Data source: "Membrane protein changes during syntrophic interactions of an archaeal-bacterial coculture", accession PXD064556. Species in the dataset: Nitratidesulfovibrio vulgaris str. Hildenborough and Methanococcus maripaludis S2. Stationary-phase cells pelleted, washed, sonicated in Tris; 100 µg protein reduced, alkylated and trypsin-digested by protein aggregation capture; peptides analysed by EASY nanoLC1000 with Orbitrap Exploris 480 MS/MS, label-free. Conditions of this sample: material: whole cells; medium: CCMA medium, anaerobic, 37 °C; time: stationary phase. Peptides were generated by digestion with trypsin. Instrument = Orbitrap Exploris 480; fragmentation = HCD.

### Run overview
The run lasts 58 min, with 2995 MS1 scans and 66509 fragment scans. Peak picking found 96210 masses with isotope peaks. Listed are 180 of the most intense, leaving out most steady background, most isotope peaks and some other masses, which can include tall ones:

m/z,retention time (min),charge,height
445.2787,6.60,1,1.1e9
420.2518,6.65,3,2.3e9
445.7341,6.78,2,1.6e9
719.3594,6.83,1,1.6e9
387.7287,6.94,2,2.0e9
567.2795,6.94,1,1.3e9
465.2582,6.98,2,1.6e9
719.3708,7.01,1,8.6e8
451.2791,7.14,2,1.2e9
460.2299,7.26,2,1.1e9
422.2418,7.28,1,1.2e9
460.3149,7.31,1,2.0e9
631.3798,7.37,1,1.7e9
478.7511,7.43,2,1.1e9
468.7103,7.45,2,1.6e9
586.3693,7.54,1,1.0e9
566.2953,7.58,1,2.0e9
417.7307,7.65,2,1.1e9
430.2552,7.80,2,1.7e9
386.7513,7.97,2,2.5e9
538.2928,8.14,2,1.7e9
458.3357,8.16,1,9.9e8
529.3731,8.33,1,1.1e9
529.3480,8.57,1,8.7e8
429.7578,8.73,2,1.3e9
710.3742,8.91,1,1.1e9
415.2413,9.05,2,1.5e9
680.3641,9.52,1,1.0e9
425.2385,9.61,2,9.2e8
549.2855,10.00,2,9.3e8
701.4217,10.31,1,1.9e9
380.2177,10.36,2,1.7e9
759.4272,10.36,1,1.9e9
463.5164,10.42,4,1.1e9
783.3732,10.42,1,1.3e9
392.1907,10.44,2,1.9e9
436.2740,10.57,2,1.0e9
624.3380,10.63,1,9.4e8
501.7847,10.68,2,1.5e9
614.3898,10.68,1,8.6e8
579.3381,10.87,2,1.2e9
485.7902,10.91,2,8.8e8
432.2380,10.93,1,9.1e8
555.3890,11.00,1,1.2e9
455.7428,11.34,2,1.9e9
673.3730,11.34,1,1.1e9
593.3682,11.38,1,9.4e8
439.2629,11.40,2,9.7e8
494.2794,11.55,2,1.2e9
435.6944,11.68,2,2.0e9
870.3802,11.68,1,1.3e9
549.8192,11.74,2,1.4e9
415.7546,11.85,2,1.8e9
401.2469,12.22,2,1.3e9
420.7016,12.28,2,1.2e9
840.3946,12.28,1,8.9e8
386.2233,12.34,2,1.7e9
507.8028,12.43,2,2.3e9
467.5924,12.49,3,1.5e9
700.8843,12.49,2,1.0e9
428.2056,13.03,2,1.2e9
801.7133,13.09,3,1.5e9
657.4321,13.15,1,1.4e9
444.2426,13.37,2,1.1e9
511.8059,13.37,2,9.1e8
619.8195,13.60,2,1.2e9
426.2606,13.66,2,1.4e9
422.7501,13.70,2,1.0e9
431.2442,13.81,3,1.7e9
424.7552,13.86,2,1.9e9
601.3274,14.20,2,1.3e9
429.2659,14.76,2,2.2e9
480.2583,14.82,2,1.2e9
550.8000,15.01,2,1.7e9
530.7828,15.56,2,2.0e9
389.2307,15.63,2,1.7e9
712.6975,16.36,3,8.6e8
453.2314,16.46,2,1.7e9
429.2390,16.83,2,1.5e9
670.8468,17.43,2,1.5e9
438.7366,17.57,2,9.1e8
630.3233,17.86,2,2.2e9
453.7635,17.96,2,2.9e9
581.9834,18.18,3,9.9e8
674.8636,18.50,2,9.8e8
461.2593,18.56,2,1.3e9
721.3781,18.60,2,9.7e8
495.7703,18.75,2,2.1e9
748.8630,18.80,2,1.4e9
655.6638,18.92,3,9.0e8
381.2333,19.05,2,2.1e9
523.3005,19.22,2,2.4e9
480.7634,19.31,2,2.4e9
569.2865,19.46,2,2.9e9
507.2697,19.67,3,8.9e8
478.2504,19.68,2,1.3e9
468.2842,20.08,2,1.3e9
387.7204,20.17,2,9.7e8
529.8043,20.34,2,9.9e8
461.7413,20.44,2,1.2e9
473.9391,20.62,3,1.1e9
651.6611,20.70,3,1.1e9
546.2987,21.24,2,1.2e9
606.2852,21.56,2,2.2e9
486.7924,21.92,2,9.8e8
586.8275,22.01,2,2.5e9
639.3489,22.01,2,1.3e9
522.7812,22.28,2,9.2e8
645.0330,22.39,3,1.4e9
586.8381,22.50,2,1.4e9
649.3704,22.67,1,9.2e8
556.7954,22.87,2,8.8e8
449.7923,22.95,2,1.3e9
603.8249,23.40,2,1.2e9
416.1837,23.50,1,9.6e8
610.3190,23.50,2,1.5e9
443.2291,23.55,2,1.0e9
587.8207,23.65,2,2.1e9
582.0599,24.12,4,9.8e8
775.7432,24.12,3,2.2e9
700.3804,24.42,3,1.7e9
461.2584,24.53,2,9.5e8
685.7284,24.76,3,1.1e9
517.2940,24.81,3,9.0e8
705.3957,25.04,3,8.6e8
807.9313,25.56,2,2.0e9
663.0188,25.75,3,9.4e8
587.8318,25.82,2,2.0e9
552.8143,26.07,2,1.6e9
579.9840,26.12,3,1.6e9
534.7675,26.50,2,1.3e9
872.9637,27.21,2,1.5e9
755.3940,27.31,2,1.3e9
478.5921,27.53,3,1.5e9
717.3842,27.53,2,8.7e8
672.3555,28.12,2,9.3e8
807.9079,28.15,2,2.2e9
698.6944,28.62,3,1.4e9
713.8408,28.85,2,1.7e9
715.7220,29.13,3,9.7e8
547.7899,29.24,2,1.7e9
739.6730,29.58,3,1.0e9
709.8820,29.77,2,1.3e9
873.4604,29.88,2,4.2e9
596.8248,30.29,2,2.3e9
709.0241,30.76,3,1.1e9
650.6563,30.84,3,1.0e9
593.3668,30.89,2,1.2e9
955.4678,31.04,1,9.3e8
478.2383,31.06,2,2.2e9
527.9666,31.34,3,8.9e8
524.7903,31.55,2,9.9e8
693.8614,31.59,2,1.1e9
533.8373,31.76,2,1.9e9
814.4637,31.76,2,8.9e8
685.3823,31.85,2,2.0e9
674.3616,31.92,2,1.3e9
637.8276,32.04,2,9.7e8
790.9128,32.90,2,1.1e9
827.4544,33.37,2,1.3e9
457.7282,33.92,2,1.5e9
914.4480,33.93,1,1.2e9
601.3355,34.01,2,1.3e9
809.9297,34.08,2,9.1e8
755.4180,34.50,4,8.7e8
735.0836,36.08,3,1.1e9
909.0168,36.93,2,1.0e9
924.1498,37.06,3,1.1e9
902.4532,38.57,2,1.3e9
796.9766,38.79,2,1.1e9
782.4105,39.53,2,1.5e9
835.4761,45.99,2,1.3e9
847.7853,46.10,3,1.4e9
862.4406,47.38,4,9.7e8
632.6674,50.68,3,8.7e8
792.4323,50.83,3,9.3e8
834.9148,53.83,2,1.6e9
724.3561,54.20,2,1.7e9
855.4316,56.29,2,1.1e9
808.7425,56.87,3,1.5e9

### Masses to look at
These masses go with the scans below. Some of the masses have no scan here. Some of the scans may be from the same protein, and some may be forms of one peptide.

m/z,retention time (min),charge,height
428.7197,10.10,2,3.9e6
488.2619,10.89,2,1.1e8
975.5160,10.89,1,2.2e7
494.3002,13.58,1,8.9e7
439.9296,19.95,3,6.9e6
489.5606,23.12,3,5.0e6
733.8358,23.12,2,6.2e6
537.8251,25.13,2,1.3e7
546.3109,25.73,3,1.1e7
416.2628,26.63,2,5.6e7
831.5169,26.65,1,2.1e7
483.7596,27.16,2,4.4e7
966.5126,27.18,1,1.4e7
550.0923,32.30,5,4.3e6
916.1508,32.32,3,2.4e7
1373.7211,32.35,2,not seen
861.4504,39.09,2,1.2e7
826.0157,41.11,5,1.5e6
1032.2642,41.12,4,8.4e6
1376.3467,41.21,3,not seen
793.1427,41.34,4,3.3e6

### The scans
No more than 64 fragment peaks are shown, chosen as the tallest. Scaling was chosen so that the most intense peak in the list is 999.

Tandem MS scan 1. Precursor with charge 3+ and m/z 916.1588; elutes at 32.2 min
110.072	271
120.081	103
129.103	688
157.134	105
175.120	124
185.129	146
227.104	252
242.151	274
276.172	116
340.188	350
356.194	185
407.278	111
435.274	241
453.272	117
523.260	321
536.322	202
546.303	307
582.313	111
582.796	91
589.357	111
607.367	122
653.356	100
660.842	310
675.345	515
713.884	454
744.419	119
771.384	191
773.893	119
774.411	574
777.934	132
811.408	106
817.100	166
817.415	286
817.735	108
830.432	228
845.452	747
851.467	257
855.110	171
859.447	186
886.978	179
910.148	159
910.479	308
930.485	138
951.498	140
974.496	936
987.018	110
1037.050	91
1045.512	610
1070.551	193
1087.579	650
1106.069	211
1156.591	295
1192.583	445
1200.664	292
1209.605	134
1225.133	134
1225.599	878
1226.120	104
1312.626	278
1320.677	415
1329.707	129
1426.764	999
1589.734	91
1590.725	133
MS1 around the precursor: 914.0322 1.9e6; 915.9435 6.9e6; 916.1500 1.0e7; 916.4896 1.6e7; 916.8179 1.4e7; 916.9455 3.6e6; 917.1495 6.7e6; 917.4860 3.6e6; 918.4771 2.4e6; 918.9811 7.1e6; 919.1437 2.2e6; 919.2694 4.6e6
First choice: ALIHTAHDADFKPELLEAVESVNAR (90%)
Annotated peaks: 110.072 (immonium H), 120.081 (immonium F), 157.134 (a2+), 175.120 (y1+), 185.129 (b2+), 227.104 (int. PE), 276.172 (int. FK), 340.188 (int. PEL), 407.278 (a4+), 435.274 (b4+), 453.272 (int. PELL), 523.260 (b10++), 536.322 (b5+), 546.303 (y5+), 582.313 (int. PELLE), 653.356 (int. PELLEA), 660.842 (b12++), 675.345 (y6+), 713.884 (y13++), 744.419 (b7+), 773.893 (b14++), 774.411 (y7+), 777.934 (y14++), 830.432 (b15++), 845.452 (y8+), 851.467 (y15++), 859.447 (b8+), 886.978 (b16++), 910.148 (p-H2O+++), 910.479 (p-NH3+++), 930.485 (b9+), 951.498 (b17++), 974.496 (y9+), 987.018 (b18++), 1045.512 (b10+), 1070.551 (y19++), 1087.579 (y10+), 1106.069 (y20++), 1156.591 (y21++), 1192.583 (b11+), 1200.664 (y11+), 1320.677 (b12+), 1329.707 (y12+), 1426.764 (y13+)
Probably mixed in: LQNYSPEEVGFFSSAR, charge 2, m/z 915.94; its peaks: 242.151 (b2+), 356.194 (b3+), 771.384 (y7+), 1225.599 (y11+), 1312.626 (y12+), 1589.734 (y14+)

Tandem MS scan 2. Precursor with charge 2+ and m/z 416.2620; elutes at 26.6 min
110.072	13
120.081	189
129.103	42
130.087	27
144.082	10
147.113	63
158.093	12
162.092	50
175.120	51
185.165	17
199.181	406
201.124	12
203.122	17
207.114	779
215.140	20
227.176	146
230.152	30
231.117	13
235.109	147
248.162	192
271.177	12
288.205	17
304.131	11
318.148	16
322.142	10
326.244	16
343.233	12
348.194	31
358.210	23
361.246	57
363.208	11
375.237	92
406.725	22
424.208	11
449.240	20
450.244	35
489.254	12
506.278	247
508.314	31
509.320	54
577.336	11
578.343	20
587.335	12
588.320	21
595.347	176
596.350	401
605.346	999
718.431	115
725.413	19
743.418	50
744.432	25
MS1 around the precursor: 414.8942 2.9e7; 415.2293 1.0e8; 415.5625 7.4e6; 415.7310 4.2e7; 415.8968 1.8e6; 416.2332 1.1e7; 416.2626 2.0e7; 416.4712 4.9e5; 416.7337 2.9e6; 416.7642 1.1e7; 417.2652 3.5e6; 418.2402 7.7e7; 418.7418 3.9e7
First choice: LIVMSIR (99%)
Annotated peaks: 158.093 (y1-NH3+), 175.120 (y1+), 199.181 (a2+), 201.124 (int. SI), 203.122 (int. VM-CO), 227.176 (b2+), 231.117 (int. VM), 271.177 (y2-NH3+), 288.205 (y2+), 318.148 (int. VMS), 326.244 (b3+), 358.210 (y3-NH3+), 375.237 (y3+), 489.254 (y4-NH3+), 506.278 (y4+), 587.335 (y5-H2O+), 588.320 (y5-NH3+), 605.346 (y5+), 718.431 (y6+)
Probably mixed in: SFSFITK, charge 2, m/z 415.23; its peaks: 147.113 (y1+), 235.109 (b2+), 248.162 (y2+), 322.142 (b3+), 361.246 (y3+), 508.314 (y4+), 595.347 (y5+)

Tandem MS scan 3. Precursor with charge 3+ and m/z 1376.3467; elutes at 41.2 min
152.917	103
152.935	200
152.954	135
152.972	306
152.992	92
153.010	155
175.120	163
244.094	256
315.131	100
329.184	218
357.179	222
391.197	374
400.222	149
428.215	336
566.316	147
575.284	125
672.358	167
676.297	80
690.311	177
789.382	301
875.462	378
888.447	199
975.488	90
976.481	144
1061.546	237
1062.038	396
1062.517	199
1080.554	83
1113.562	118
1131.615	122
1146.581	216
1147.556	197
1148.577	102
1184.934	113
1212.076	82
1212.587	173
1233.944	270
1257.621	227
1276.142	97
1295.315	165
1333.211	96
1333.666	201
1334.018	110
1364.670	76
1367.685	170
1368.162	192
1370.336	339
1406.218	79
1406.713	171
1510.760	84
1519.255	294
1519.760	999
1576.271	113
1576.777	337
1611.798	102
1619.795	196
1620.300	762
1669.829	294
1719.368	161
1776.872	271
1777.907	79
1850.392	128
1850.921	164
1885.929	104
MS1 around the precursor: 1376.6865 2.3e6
First choice: GADIAFDVVSN(deam)PEFLKEGDAVSDFMKPDRVIVGTDSER (65%)
Annotated peaks: 175.120 (y1+), 244.094 (b3+), 329.184 (a4+), 357.179 (b4+), 391.197 (y3+), 400.222 (a5+), 428.215 (b5+), 566.316 (y10++), 575.284 (b6+), 672.358 (y12++), 690.311 (b7+), 789.382 (b8+), 875.462 (y15++), 888.447 (b9+), 975.488 (b10+), 976.481 (y17++), 1061.546 (y19++), 1131.615 (y10+), 1147.556 (y21++), 1212.076 (y22++), 1212.587 (y22++ 13C), 1276.142 (y23++), 1295.315 (y35+++), 1370.336 (p-H2O+++), 1406.218 (y25++), 1406.713 (y25++ 13C), 1510.760 (y27-NH3++), 1519.255 (y27++), 1519.760 (y27++ 13C), 1576.777 (b15+), 1611.798 (y29-NH3++), 1620.300 (y29++), 1669.829 (y30++), 1719.368 (y31++), 1776.872 (y32++), 1850.392 (y33++), 1885.929 (y34++)

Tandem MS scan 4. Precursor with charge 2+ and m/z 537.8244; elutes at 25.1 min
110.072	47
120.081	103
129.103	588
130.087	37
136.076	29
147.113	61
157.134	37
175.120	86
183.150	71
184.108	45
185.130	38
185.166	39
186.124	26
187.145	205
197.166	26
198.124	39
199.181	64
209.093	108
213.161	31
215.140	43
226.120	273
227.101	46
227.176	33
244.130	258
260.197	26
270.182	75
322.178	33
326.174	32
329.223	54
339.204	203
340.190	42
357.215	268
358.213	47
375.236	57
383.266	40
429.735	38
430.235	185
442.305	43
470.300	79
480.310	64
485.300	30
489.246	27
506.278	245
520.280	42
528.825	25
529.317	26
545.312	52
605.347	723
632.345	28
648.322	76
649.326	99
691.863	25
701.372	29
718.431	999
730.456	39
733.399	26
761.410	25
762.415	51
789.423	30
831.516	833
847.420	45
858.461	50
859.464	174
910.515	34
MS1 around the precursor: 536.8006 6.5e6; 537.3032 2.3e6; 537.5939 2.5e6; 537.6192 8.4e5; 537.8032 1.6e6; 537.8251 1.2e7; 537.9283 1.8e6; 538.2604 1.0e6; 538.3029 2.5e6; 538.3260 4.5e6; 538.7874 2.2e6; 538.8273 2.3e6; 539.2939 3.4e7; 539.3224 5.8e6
Compared with scan 2, the neutral mass is about 243.12 Da heavier. The peaks in common include scan 2's y1+, y3+, y4+, y5+ and y6+. Shifted by that mass: scan 2's b2+ to 470.300 (b4+ here).
First choice: DKLIVMSIR (99%)
Annotated peaks: 175.120 (y1+), 185.166 (int. IV-CO), 199.181 (int. LI-CO), 213.161 (int. IV), 226.120 (b2-H2O+), 227.101 (b2-NH3+), 227.176 (int. LI), 244.130 (b2+), 329.223 (a3+), 339.204 (b3-H2O+), 340.190 (b3-NH3+), 357.215 (b3+), 358.213 (y3-NH3+), 375.236 (y3+), 442.305 (a4+), 470.300 (b4+), 480.310 (y8++), 489.246 (y4-NH3+), 506.278 (y4+), 605.347 (y5+), 718.431 (y6+), 831.516 (y7+)

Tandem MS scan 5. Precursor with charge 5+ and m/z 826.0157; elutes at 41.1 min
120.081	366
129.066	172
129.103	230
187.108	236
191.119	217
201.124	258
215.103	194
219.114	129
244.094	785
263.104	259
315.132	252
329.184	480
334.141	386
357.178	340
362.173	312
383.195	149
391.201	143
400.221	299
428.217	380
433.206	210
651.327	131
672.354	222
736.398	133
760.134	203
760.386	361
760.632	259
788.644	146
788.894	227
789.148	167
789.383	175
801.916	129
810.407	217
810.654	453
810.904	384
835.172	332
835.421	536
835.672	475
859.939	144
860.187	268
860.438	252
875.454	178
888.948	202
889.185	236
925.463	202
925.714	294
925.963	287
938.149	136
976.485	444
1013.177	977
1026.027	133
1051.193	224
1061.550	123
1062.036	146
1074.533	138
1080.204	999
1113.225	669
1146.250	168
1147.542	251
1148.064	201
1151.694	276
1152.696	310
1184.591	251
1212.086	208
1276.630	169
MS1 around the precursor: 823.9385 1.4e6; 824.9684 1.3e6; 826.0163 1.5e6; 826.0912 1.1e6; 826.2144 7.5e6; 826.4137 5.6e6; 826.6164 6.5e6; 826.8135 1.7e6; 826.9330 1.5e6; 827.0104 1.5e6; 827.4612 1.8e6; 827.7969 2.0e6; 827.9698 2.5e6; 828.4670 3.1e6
First choice: GADIAFDVVSNPEFLKEGDAVSDFMKPDRVIVGTDSER (99%)
Annotated peaks: 120.081 (immonium F), 129.066 (b2+), 187.108 (int. VS), 191.119 (int. AF-CO), 215.103 (int. DV), 219.114 (int. AF), 244.094 (b3+), 263.104 (int. FD), 329.184 (a4+), 334.141 (int. AFD), 357.178 (b4+), 362.173 (int. FDV), 391.201 (y3+), 400.221 (a5+), 428.217 (b5+), 651.327 (y17+++), 672.354 (y12++), 736.398 (y13++), 789.383 (b8+), 801.916 (y14++), 875.454 (y15++), 976.485 (y17++), 1013.177 (y27+++), 1026.027 (y18++), 1051.193 (b29+++), 1061.550 (y19++), 1080.204 (y29+++), 1113.225 (y30+++), 1146.250 (y31+++), 1184.591 (y32+++), 1212.086 (y22++)

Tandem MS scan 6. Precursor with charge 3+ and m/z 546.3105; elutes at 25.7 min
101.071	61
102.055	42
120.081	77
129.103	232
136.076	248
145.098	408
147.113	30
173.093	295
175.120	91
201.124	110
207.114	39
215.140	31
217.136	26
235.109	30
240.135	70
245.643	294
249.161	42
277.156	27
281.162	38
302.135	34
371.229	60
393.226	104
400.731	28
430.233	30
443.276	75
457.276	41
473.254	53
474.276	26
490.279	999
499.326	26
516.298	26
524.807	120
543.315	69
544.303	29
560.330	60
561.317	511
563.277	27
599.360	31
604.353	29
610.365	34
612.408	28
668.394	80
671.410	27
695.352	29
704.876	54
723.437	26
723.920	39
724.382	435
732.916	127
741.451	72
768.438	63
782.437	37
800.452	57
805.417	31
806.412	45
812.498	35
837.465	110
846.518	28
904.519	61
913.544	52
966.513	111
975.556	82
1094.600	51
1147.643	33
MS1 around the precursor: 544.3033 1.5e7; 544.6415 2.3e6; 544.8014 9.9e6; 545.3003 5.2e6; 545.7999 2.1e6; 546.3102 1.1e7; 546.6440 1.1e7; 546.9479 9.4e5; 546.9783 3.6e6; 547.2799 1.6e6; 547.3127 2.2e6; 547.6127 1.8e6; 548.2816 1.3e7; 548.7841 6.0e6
First choice: TAEKLKELYAPFAR (99%)
Annotated peaks: 102.055 (immonium E), 120.081 (immonium F), 136.076 (immonium Y), 145.098 (a2+), 173.093 (b2+), 175.120 (y1+), 207.114 (int. YA-CO), 235.109 (int. YA), 245.643 (y4++), 249.161 (int. LY-CO), 277.156 (int. LY), 281.162 (y5++), 302.135 (b3+), 371.229 (int. EKL), 393.226 (y3+), 400.731 (b7++), 430.233 (b4+), 457.276 (b8++), 473.254 (y4-NH3+), 490.279 (y4+), 499.326 (int. EKLK), 543.315 (b5+), 561.317 (y5+), 604.353 (y10++), 668.394 (y11++), 671.410 (b6+), 724.382 (y6+), 732.916 (y12++), 768.438 (y13++), 782.437 (b7-H2O+), 800.452 (b7+), 837.465 (y7+), 913.544 (b8+), 966.513 (y8+), 1094.600 (y9+), 1147.643 (b10+)

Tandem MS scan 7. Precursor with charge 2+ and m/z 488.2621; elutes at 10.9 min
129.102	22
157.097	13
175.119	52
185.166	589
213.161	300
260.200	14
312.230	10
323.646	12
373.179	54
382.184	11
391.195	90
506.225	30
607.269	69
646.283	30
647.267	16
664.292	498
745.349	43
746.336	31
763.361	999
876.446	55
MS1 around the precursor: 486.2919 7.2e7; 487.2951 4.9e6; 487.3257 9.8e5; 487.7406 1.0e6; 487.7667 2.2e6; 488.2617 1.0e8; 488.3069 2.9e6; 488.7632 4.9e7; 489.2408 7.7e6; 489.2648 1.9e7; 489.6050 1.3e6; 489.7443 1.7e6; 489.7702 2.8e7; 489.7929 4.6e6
First choice: VIVGTDSER (99%)
Annotated peaks: 129.102 (int. VG-CO), 157.097 (int. VG), 175.119 (y1+), 185.166 (a2+), 213.161 (b2+), 312.230 (b3+), 323.646 (y6-H2O++), 382.184 (y7++), 391.195 (y3+), 506.225 (y4+), 607.269 (y5+), 646.283 (y6-H2O+), 647.267 (y6-NH3+), 664.292 (y6+), 745.349 (y7-H2O+), 746.336 (y7-NH3+), 763.361 (y7+), 876.446 (y8+)

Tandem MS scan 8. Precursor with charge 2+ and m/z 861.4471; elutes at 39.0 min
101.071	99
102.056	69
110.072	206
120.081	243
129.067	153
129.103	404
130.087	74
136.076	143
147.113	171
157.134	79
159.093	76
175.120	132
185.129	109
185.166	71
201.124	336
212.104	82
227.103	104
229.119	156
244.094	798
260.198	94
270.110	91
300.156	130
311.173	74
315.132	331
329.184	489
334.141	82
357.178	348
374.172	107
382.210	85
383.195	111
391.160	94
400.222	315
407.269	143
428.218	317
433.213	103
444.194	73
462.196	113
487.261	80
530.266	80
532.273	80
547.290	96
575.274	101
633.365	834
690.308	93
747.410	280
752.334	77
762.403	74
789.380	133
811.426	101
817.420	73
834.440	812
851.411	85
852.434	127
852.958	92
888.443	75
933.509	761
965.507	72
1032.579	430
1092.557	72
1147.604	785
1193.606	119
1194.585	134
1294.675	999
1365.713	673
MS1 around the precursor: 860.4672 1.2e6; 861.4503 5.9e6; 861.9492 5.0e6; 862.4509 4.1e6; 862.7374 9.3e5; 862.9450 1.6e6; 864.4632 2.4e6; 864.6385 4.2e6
Relative to scan 5, this peptide measures about 2404.16 Da lighter. Shared peaks include scan 5's b2+, b3+, b4+, b5+ and b8+.
First choice: GADIAFDVVSNPEFLK (99%)
Annotated peaks: 101.071 (a2+), 102.056 (immonium E), 120.081 (immonium F), 129.067 (b2+), 129.103 (y1-H2O+), 130.087 (y1-NH3+), 147.113 (y1+), 157.134 (int. IA-CO), 185.129 (int. IA), 201.124 (int. DI-CO), 212.104 (int. NP), 227.103 (int. PE), 229.119 (int. DI), 244.094 (b3+), 260.198 (y2+), 300.156 (int. ADI), 329.184 (a4+), 334.141 (int. AFD), 357.178 (b4+), 374.172 (int. PEF), 400.222 (a5+), 407.269 (y3+), 428.218 (b5+), 433.213 (int. AFDV), 487.261 (int. PEFL), 633.365 (y5+), 690.308 (b7+), 747.410 (y6+), 789.380 (b8+), 817.420 (y7-NH3+), 834.440 (y7+), 852.434 (p-H2O++), 888.443 (b9+), 933.509 (y8+), 1032.579 (y9+), 1147.604 (y10+), 1294.675 (y11+), 1365.713 (y12+)

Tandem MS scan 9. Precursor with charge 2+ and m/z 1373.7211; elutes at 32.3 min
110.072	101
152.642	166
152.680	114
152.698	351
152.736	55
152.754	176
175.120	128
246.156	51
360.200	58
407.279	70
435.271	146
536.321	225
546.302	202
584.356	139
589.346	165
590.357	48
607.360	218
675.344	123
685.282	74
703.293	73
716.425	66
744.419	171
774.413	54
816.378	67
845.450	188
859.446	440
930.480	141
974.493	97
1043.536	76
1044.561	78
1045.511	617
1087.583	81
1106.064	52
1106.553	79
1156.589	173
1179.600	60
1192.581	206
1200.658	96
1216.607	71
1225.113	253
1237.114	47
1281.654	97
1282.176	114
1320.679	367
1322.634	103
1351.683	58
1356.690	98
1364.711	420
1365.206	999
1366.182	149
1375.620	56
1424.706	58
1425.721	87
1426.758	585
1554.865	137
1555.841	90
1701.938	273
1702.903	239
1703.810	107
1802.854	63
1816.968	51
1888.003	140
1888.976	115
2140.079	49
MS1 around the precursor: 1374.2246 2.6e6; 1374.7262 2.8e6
The same neutral mass as scan 1, in a different charge state and at about the same time. Shared peaks include that scan's y7+, y8+, y9+, y10+, y11+, y13+, y20++ and y21++.
First choice: ALIHTAHDADFKPELLEAVESVNAR (99%)
Annotated peaks: 110.072 (immonium H), 175.120 (y1+), 246.156 (y2+), 360.200 (y3+), 407.279 (a4+), 435.271 (b4+), 536.321 (b5+), 546.302 (y5+), 589.346 (b6-H2O+), 607.360 (b6+), 675.344 (y6+), 716.425 (a7+), 744.419 (b7+), 774.413 (y7+), 845.450 (y8+), 859.446 (b8+), 930.480 (b9+), 974.493 (y9+), 1045.511 (b10+), 1087.583 (y10+), 1106.064 (y20++), 1156.589 (y21++), 1192.581 (b11+), 1200.658 (y11+), 1216.607 (y22-NH3++), 1225.113 (y22++), 1281.654 (y23++), 1320.679 (b12+), 1364.711 (p-H2O++), 1365.206 (p-NH3++), 1426.758 (y13+), 1554.865 (y14+), 1701.938 (y15+), 1816.968 (y16+), 1888.003 (y17+), 2140.079 (y19+)

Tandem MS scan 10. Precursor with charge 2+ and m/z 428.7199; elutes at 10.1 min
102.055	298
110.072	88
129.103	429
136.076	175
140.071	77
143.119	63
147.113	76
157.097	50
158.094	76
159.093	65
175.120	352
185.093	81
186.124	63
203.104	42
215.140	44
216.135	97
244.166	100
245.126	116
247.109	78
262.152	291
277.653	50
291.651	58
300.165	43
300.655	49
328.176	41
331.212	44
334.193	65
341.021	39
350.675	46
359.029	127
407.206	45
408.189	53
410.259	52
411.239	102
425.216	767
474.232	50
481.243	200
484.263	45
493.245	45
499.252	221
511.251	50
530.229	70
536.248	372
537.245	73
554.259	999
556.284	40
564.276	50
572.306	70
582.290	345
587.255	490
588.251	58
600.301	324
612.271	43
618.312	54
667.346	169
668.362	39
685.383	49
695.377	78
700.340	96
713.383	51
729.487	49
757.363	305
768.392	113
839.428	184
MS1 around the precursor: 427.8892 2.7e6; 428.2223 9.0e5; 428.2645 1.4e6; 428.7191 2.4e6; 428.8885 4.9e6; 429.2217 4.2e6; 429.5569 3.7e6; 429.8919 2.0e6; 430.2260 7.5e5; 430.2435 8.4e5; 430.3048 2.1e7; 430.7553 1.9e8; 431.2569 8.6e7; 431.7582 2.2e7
First choice: VGIGSDH(ox)R (90%)
Annotated peaks: 110.072 (immonium H), 129.103 (a2+), 157.097 (b2+), 158.094 (y1-NH3+), 175.120 (y1+), 328.176 (y2+), 350.675 (y6++), 511.251 (b6-H2O+), 530.229 (y4+), 587.255 (y5+), 700.340 (y6+), 757.363 (y7+)

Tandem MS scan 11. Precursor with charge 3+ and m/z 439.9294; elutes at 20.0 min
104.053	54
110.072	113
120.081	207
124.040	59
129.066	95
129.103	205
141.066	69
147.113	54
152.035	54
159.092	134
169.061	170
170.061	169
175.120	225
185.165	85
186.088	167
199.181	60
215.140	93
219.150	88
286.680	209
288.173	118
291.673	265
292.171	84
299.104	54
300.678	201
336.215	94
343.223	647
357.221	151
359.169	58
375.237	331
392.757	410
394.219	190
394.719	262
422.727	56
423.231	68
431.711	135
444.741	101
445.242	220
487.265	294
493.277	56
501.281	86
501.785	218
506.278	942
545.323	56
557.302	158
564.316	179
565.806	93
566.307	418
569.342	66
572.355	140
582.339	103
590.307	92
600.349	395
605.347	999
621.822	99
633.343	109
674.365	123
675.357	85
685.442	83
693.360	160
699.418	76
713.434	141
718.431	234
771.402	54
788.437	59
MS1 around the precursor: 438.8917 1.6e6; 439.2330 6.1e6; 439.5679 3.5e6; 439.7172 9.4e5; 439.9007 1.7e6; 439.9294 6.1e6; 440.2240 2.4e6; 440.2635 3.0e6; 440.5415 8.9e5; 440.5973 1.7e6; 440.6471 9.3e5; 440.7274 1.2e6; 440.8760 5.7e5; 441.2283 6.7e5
Compared with scan 4, the neutral mass is about 243.13 Da heavier. Shared peaks include that scan's y1+, y3+, y4+, y5+ and y6+. Shifted by that mass: scan 4's b2+ to 487.265 (b4+ here), b3+ to 600.349 (b5+ here), b4+ to 713.434 (b6+ here).
First choice: SRDKLIVMSIR (99%)
Annotated peaks: 104.053 (immonium M), 175.120 (y1+), 291.673 (b5-H2O++), 300.678 (b5++), 357.221 (b6++), 359.169 (b3+), 375.237 (y3+), 487.265 (b4+), 506.278 (y4+), 572.355 (a5+), 582.339 (b5-H2O+), 600.349 (b5+), 605.347 (y5+), 685.442 (a6+), 713.434 (b6+), 718.431 (y6+)

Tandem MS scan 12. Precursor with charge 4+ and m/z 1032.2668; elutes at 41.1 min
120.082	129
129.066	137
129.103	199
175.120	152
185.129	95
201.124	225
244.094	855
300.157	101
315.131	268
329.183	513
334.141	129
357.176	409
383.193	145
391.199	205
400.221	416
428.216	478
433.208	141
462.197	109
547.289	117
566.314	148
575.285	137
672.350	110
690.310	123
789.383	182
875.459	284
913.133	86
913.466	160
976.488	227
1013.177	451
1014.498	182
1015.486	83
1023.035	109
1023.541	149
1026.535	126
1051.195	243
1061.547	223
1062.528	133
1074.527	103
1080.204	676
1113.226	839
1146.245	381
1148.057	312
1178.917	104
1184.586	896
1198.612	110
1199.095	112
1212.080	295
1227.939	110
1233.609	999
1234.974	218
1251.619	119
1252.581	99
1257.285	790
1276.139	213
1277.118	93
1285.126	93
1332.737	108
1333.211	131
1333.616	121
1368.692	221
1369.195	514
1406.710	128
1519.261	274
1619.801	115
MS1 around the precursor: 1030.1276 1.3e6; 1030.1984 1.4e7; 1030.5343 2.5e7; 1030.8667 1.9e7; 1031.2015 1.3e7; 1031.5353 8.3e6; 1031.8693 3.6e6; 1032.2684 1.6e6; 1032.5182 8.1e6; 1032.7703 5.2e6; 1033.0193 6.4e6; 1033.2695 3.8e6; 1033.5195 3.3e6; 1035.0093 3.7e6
Same neutral mass as scan 5, in a different charge state and at about the same time. Recurring here: scan 5's y17++, y19++, y22++, y27+++, y29+++, y30+++, y31+++ and y32+++.
First choice: GADIAFDVVSNPEFLKEGDAVSDFMKPDRVIVGTDSER (99%)
Annotated peaks: 120.082 (immonium F), 129.066 (b2+), 175.120 (y1+), 185.129 (int. IA), 244.094 (b3+), 300.157 (int. ADI), 329.183 (a4+), 334.141 (int. AFD), 357.176 (b4+), 391.199 (y3+), 400.221 (a5+), 428.216 (b5+), 433.208 (int. AFDV), 547.289 (a6+), 566.314 (y10++), 575.285 (b6+), 672.350 (y12++), 690.310 (b7+), 789.383 (b8+), 875.459 (y15++), 976.488 (y17++), 1013.177 (y27+++), 1051.195 (y28+++), 1061.547 (y19++), 1080.204 (y29+++), 1113.226 (y30+++), 1146.245 (y31+++), 1184.586 (y32+++), 1212.080 (y22++), 1233.609 (y33+++), 1257.285 (y34+++), 1276.139 (y23++), 1519.261 (y27++), 1619.801 (y29++)

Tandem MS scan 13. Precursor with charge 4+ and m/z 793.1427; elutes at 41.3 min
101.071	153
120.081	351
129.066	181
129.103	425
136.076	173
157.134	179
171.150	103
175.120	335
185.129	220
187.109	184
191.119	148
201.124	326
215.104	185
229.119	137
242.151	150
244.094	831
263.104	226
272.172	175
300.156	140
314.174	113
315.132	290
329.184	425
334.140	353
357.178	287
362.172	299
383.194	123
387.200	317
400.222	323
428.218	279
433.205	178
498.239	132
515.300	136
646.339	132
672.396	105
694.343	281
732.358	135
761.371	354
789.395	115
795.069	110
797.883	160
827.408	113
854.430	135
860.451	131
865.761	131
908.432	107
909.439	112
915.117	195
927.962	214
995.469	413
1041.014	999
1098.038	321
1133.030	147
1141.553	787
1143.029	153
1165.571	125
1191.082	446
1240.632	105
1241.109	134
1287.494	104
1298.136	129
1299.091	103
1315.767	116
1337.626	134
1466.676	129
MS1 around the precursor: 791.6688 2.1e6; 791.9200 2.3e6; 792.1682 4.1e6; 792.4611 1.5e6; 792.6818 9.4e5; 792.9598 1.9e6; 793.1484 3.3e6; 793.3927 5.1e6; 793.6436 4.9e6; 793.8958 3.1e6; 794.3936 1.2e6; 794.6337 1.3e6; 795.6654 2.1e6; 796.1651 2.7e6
Relative to scan 12, this peptide measures about 956.50 Da lighter. Shared peaks include scan 12's b2+, b3+, b4+, b5+, b8+ and y1+. Moved by the same mass, divided by the ion's charge: scan 12's y17++ to 498.239 (y8++ here), y23++ to 797.883 (y14++ here), y27++ to 1041.014 (y18++ here), y27+++ to 694.343 (y18+++ here), y28+++ to 732.358 (y19+++ here).
First choice: GADIAFDVVSNPEFLKEGDAVSDFMKPDR (98%)
Annotated peaks: 101.071 (a2+), 120.081 (immonium F), 129.066 (b2+), 157.134 (int. IA-CO), 175.120 (y1+), 185.129 (int. IA), 187.109 (int. VS), 201.124 (int. DI-CO), 215.104 (int. DV), 229.119 (int. DI), 244.094 (b3+), 263.104 (int. FD), 300.156 (int. ADI), 314.174 (int. DVV), 329.184 (a4+), 334.140 (int. AFD), 357.178 (b4+), 362.172 (int. FDV), 387.200 (y3+), 400.222 (a5+), 428.218 (b5+), 498.239 (y8++), 515.300 (y4+), 646.339 (y5+), 694.343 (y18+++), 732.358 (y19+++), 761.371 (y20+++), 789.395 (b8+), 797.883 (y14++), 827.408 (y22+++), 854.430 (y15++), 865.761 (y23+++), 908.432 (y7+), 909.439 (y7+ 13C), 927.962 (y16++), 995.469 (y8+), 1041.014 (y18++), 1098.038 (y19++), 1133.030 (y20-NH3++), 1141.553 (y20++), 1165.571 (y10+), 1191.082 (y21++), 1240.632 (y22++), 1298.136 (y23++), 1337.626 (y12+), 1466.676 (y13+)

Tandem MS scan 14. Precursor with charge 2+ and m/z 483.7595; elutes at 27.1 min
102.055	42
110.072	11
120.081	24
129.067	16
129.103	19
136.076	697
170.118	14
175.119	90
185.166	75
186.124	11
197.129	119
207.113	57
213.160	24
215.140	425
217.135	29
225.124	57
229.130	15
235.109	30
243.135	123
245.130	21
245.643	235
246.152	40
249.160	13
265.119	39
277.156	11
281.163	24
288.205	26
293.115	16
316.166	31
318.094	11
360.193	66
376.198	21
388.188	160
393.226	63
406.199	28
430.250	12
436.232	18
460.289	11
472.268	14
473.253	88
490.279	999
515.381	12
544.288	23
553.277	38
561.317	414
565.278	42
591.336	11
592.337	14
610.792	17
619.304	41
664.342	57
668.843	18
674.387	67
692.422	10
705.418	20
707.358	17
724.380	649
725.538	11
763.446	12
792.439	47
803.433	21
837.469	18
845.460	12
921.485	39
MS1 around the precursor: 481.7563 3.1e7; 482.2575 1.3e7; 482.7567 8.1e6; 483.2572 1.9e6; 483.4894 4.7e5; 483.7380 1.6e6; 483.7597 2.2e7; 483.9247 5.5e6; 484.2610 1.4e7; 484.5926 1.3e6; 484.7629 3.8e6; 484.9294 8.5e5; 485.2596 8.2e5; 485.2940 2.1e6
Relative to scan 6, this peptide measures about 670.41 Da lighter. Recurring here: scan 6's y1+, y3+, y4+, y4++, y5+, y5++, y6+ and y7+. Moved by the same mass: that scan's b8+ to 243.135 (b2+ here).
First choice: ELYAPFAR (99%)
Annotated peaks: 102.055 (a1+), 120.081 (immonium F), 136.076 (immonium Y), 175.119 (y1+), 207.113 (int. YA-CO), 215.140 (a2+), 217.135 (int. PF-CO), 225.124 (b2-H2O+), 229.130 (y2-NH3+), 235.109 (int. YA), 243.135 (b2+), 245.130 (int. PF), 245.643 (y4++), 249.160 (int. LY-CO), 277.156 (int. LY), 281.163 (y5++), 316.166 (int. APF), 376.198 (y3-NH3+), 388.188 (b3-H2O+), 393.226 (y3+), 406.199 (b3+), 472.268 (y4-H2O+), 473.253 (y4-NH3+), 490.279 (y4+), 544.288 (y5-NH3+), 561.317 (y5+), 707.358 (y6-NH3+), 724.380 (y6+), 837.469 (y7+)

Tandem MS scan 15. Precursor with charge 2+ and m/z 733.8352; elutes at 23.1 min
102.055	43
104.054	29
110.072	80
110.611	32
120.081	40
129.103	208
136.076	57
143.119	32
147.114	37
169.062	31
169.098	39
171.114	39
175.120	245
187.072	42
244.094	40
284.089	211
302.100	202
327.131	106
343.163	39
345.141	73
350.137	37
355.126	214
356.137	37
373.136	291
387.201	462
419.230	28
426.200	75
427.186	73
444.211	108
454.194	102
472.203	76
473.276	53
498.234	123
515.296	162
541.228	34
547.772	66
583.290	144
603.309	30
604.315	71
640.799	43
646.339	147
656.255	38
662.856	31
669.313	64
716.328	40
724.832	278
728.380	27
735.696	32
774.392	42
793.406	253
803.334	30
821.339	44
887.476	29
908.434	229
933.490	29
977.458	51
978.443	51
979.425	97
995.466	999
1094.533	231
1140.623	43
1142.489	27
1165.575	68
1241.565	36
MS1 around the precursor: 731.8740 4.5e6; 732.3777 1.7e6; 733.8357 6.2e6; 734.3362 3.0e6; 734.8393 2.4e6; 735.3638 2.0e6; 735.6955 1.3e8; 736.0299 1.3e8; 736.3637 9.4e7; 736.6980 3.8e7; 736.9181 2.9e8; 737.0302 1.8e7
Compared with scan 13, the neutral mass is about 1702.89 Da lighter. Recurring here: that scan's y1+, y3+, y4+, y5+, y7+, y8+, y8++ and y10+.
First choice: EGDAVSDFMKPDR (99%)
Annotated peaks: 102.055 (a1+), 104.054 (immonium M), 120.081 (immonium F), 143.119 (int. AV-CO), 169.062 (b2-H2O+), 171.114 (int. AV), 175.120 (y1+), 187.072 (b2+), 244.094 (int. GDA), 284.089 (b3-H2O+), 302.100 (b3+), 343.163 (int. GDAV), 345.141 (a4+), 350.137 (int. SDF), 355.126 (b4-H2O+), 373.136 (b4+), 387.201 (y3+), 444.211 (a5+), 454.194 (b5-H2O+), 472.203 (b5+), 498.234 (y8++), 515.296 (y4+), 541.228 (b6-H2O+), 547.772 (y9++), 583.290 (y10++), 640.799 (y11++), 646.339 (y5+), 656.255 (b7-H2O+), 669.313 (y12++), 724.832 (p-H2O++), 793.406 (y6+), 821.339 (b8+), 908.434 (y7+), 977.458 (y8-H2O+), 978.443 (y8-NH3+), 995.466 (y8+), 1094.533 (y9+), 1165.575 (y10+)

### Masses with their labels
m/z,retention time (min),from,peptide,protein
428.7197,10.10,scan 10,VGIGSDH(ox)R,ugd
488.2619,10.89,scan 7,VIVGTDSER,ugd
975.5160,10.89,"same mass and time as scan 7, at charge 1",VIVGTDSER,ugd
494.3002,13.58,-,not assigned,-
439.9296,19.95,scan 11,SRDKLIVMSIR,ugd
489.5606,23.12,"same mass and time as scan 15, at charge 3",EGDAVSDFMKPDR,ugd
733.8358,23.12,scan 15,EGDAVSDFMKPDR,ugd
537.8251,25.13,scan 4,DKLIVMSIR,ugd
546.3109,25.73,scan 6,TAEKLKELYAPFAR,ugd
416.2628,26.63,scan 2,LIVMSIR,ugd
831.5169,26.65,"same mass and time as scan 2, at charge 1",LIVMSIR,ugd
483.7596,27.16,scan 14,ELYAPFAR,ugd
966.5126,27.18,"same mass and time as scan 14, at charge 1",ELYAPFAR,ugd
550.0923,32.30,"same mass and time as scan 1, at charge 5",ALIHTAHDADFKPELLEAVESVNAR,ugd
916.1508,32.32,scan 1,ALIHTAHDADFKPELLEAVESVNAR,ugd
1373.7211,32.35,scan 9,ALIHTAHDADFKPELLEAVESVNAR,ugd
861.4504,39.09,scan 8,GADIAFDVVSNPEFLK,ugd
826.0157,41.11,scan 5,GADIAFDVVSNPEFLKEGDAVSDFMKPDRVIVGTDSER,ugd
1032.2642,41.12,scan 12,GADIAFDVVSNPEFLKEGDAVSDFMKPDRVIVGTDSER,ugd
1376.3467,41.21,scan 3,GADIAFDVVSN(deam)PEFLKEGDAVSDFMKPDRVIVGTDSER (uncertain),"ugd, if the peptide is right"
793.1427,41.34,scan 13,GADIAFDVVSNPEFLKEGDAVSDFMKPDR,ugd

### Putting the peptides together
- Scans 1, 2, 4, 5, 6, 7, 8, 9, 10, 11, 12, 13, 14 and 15: 12 peptides of UDP-glucose 6-dehydrogenase (ugd, Q72AT3, Nitratidesulfovibrio vulgaris). These scans cover residues 142-204, 243-250 and 273-297 of its 445 residues. Scan 3 may belong here too.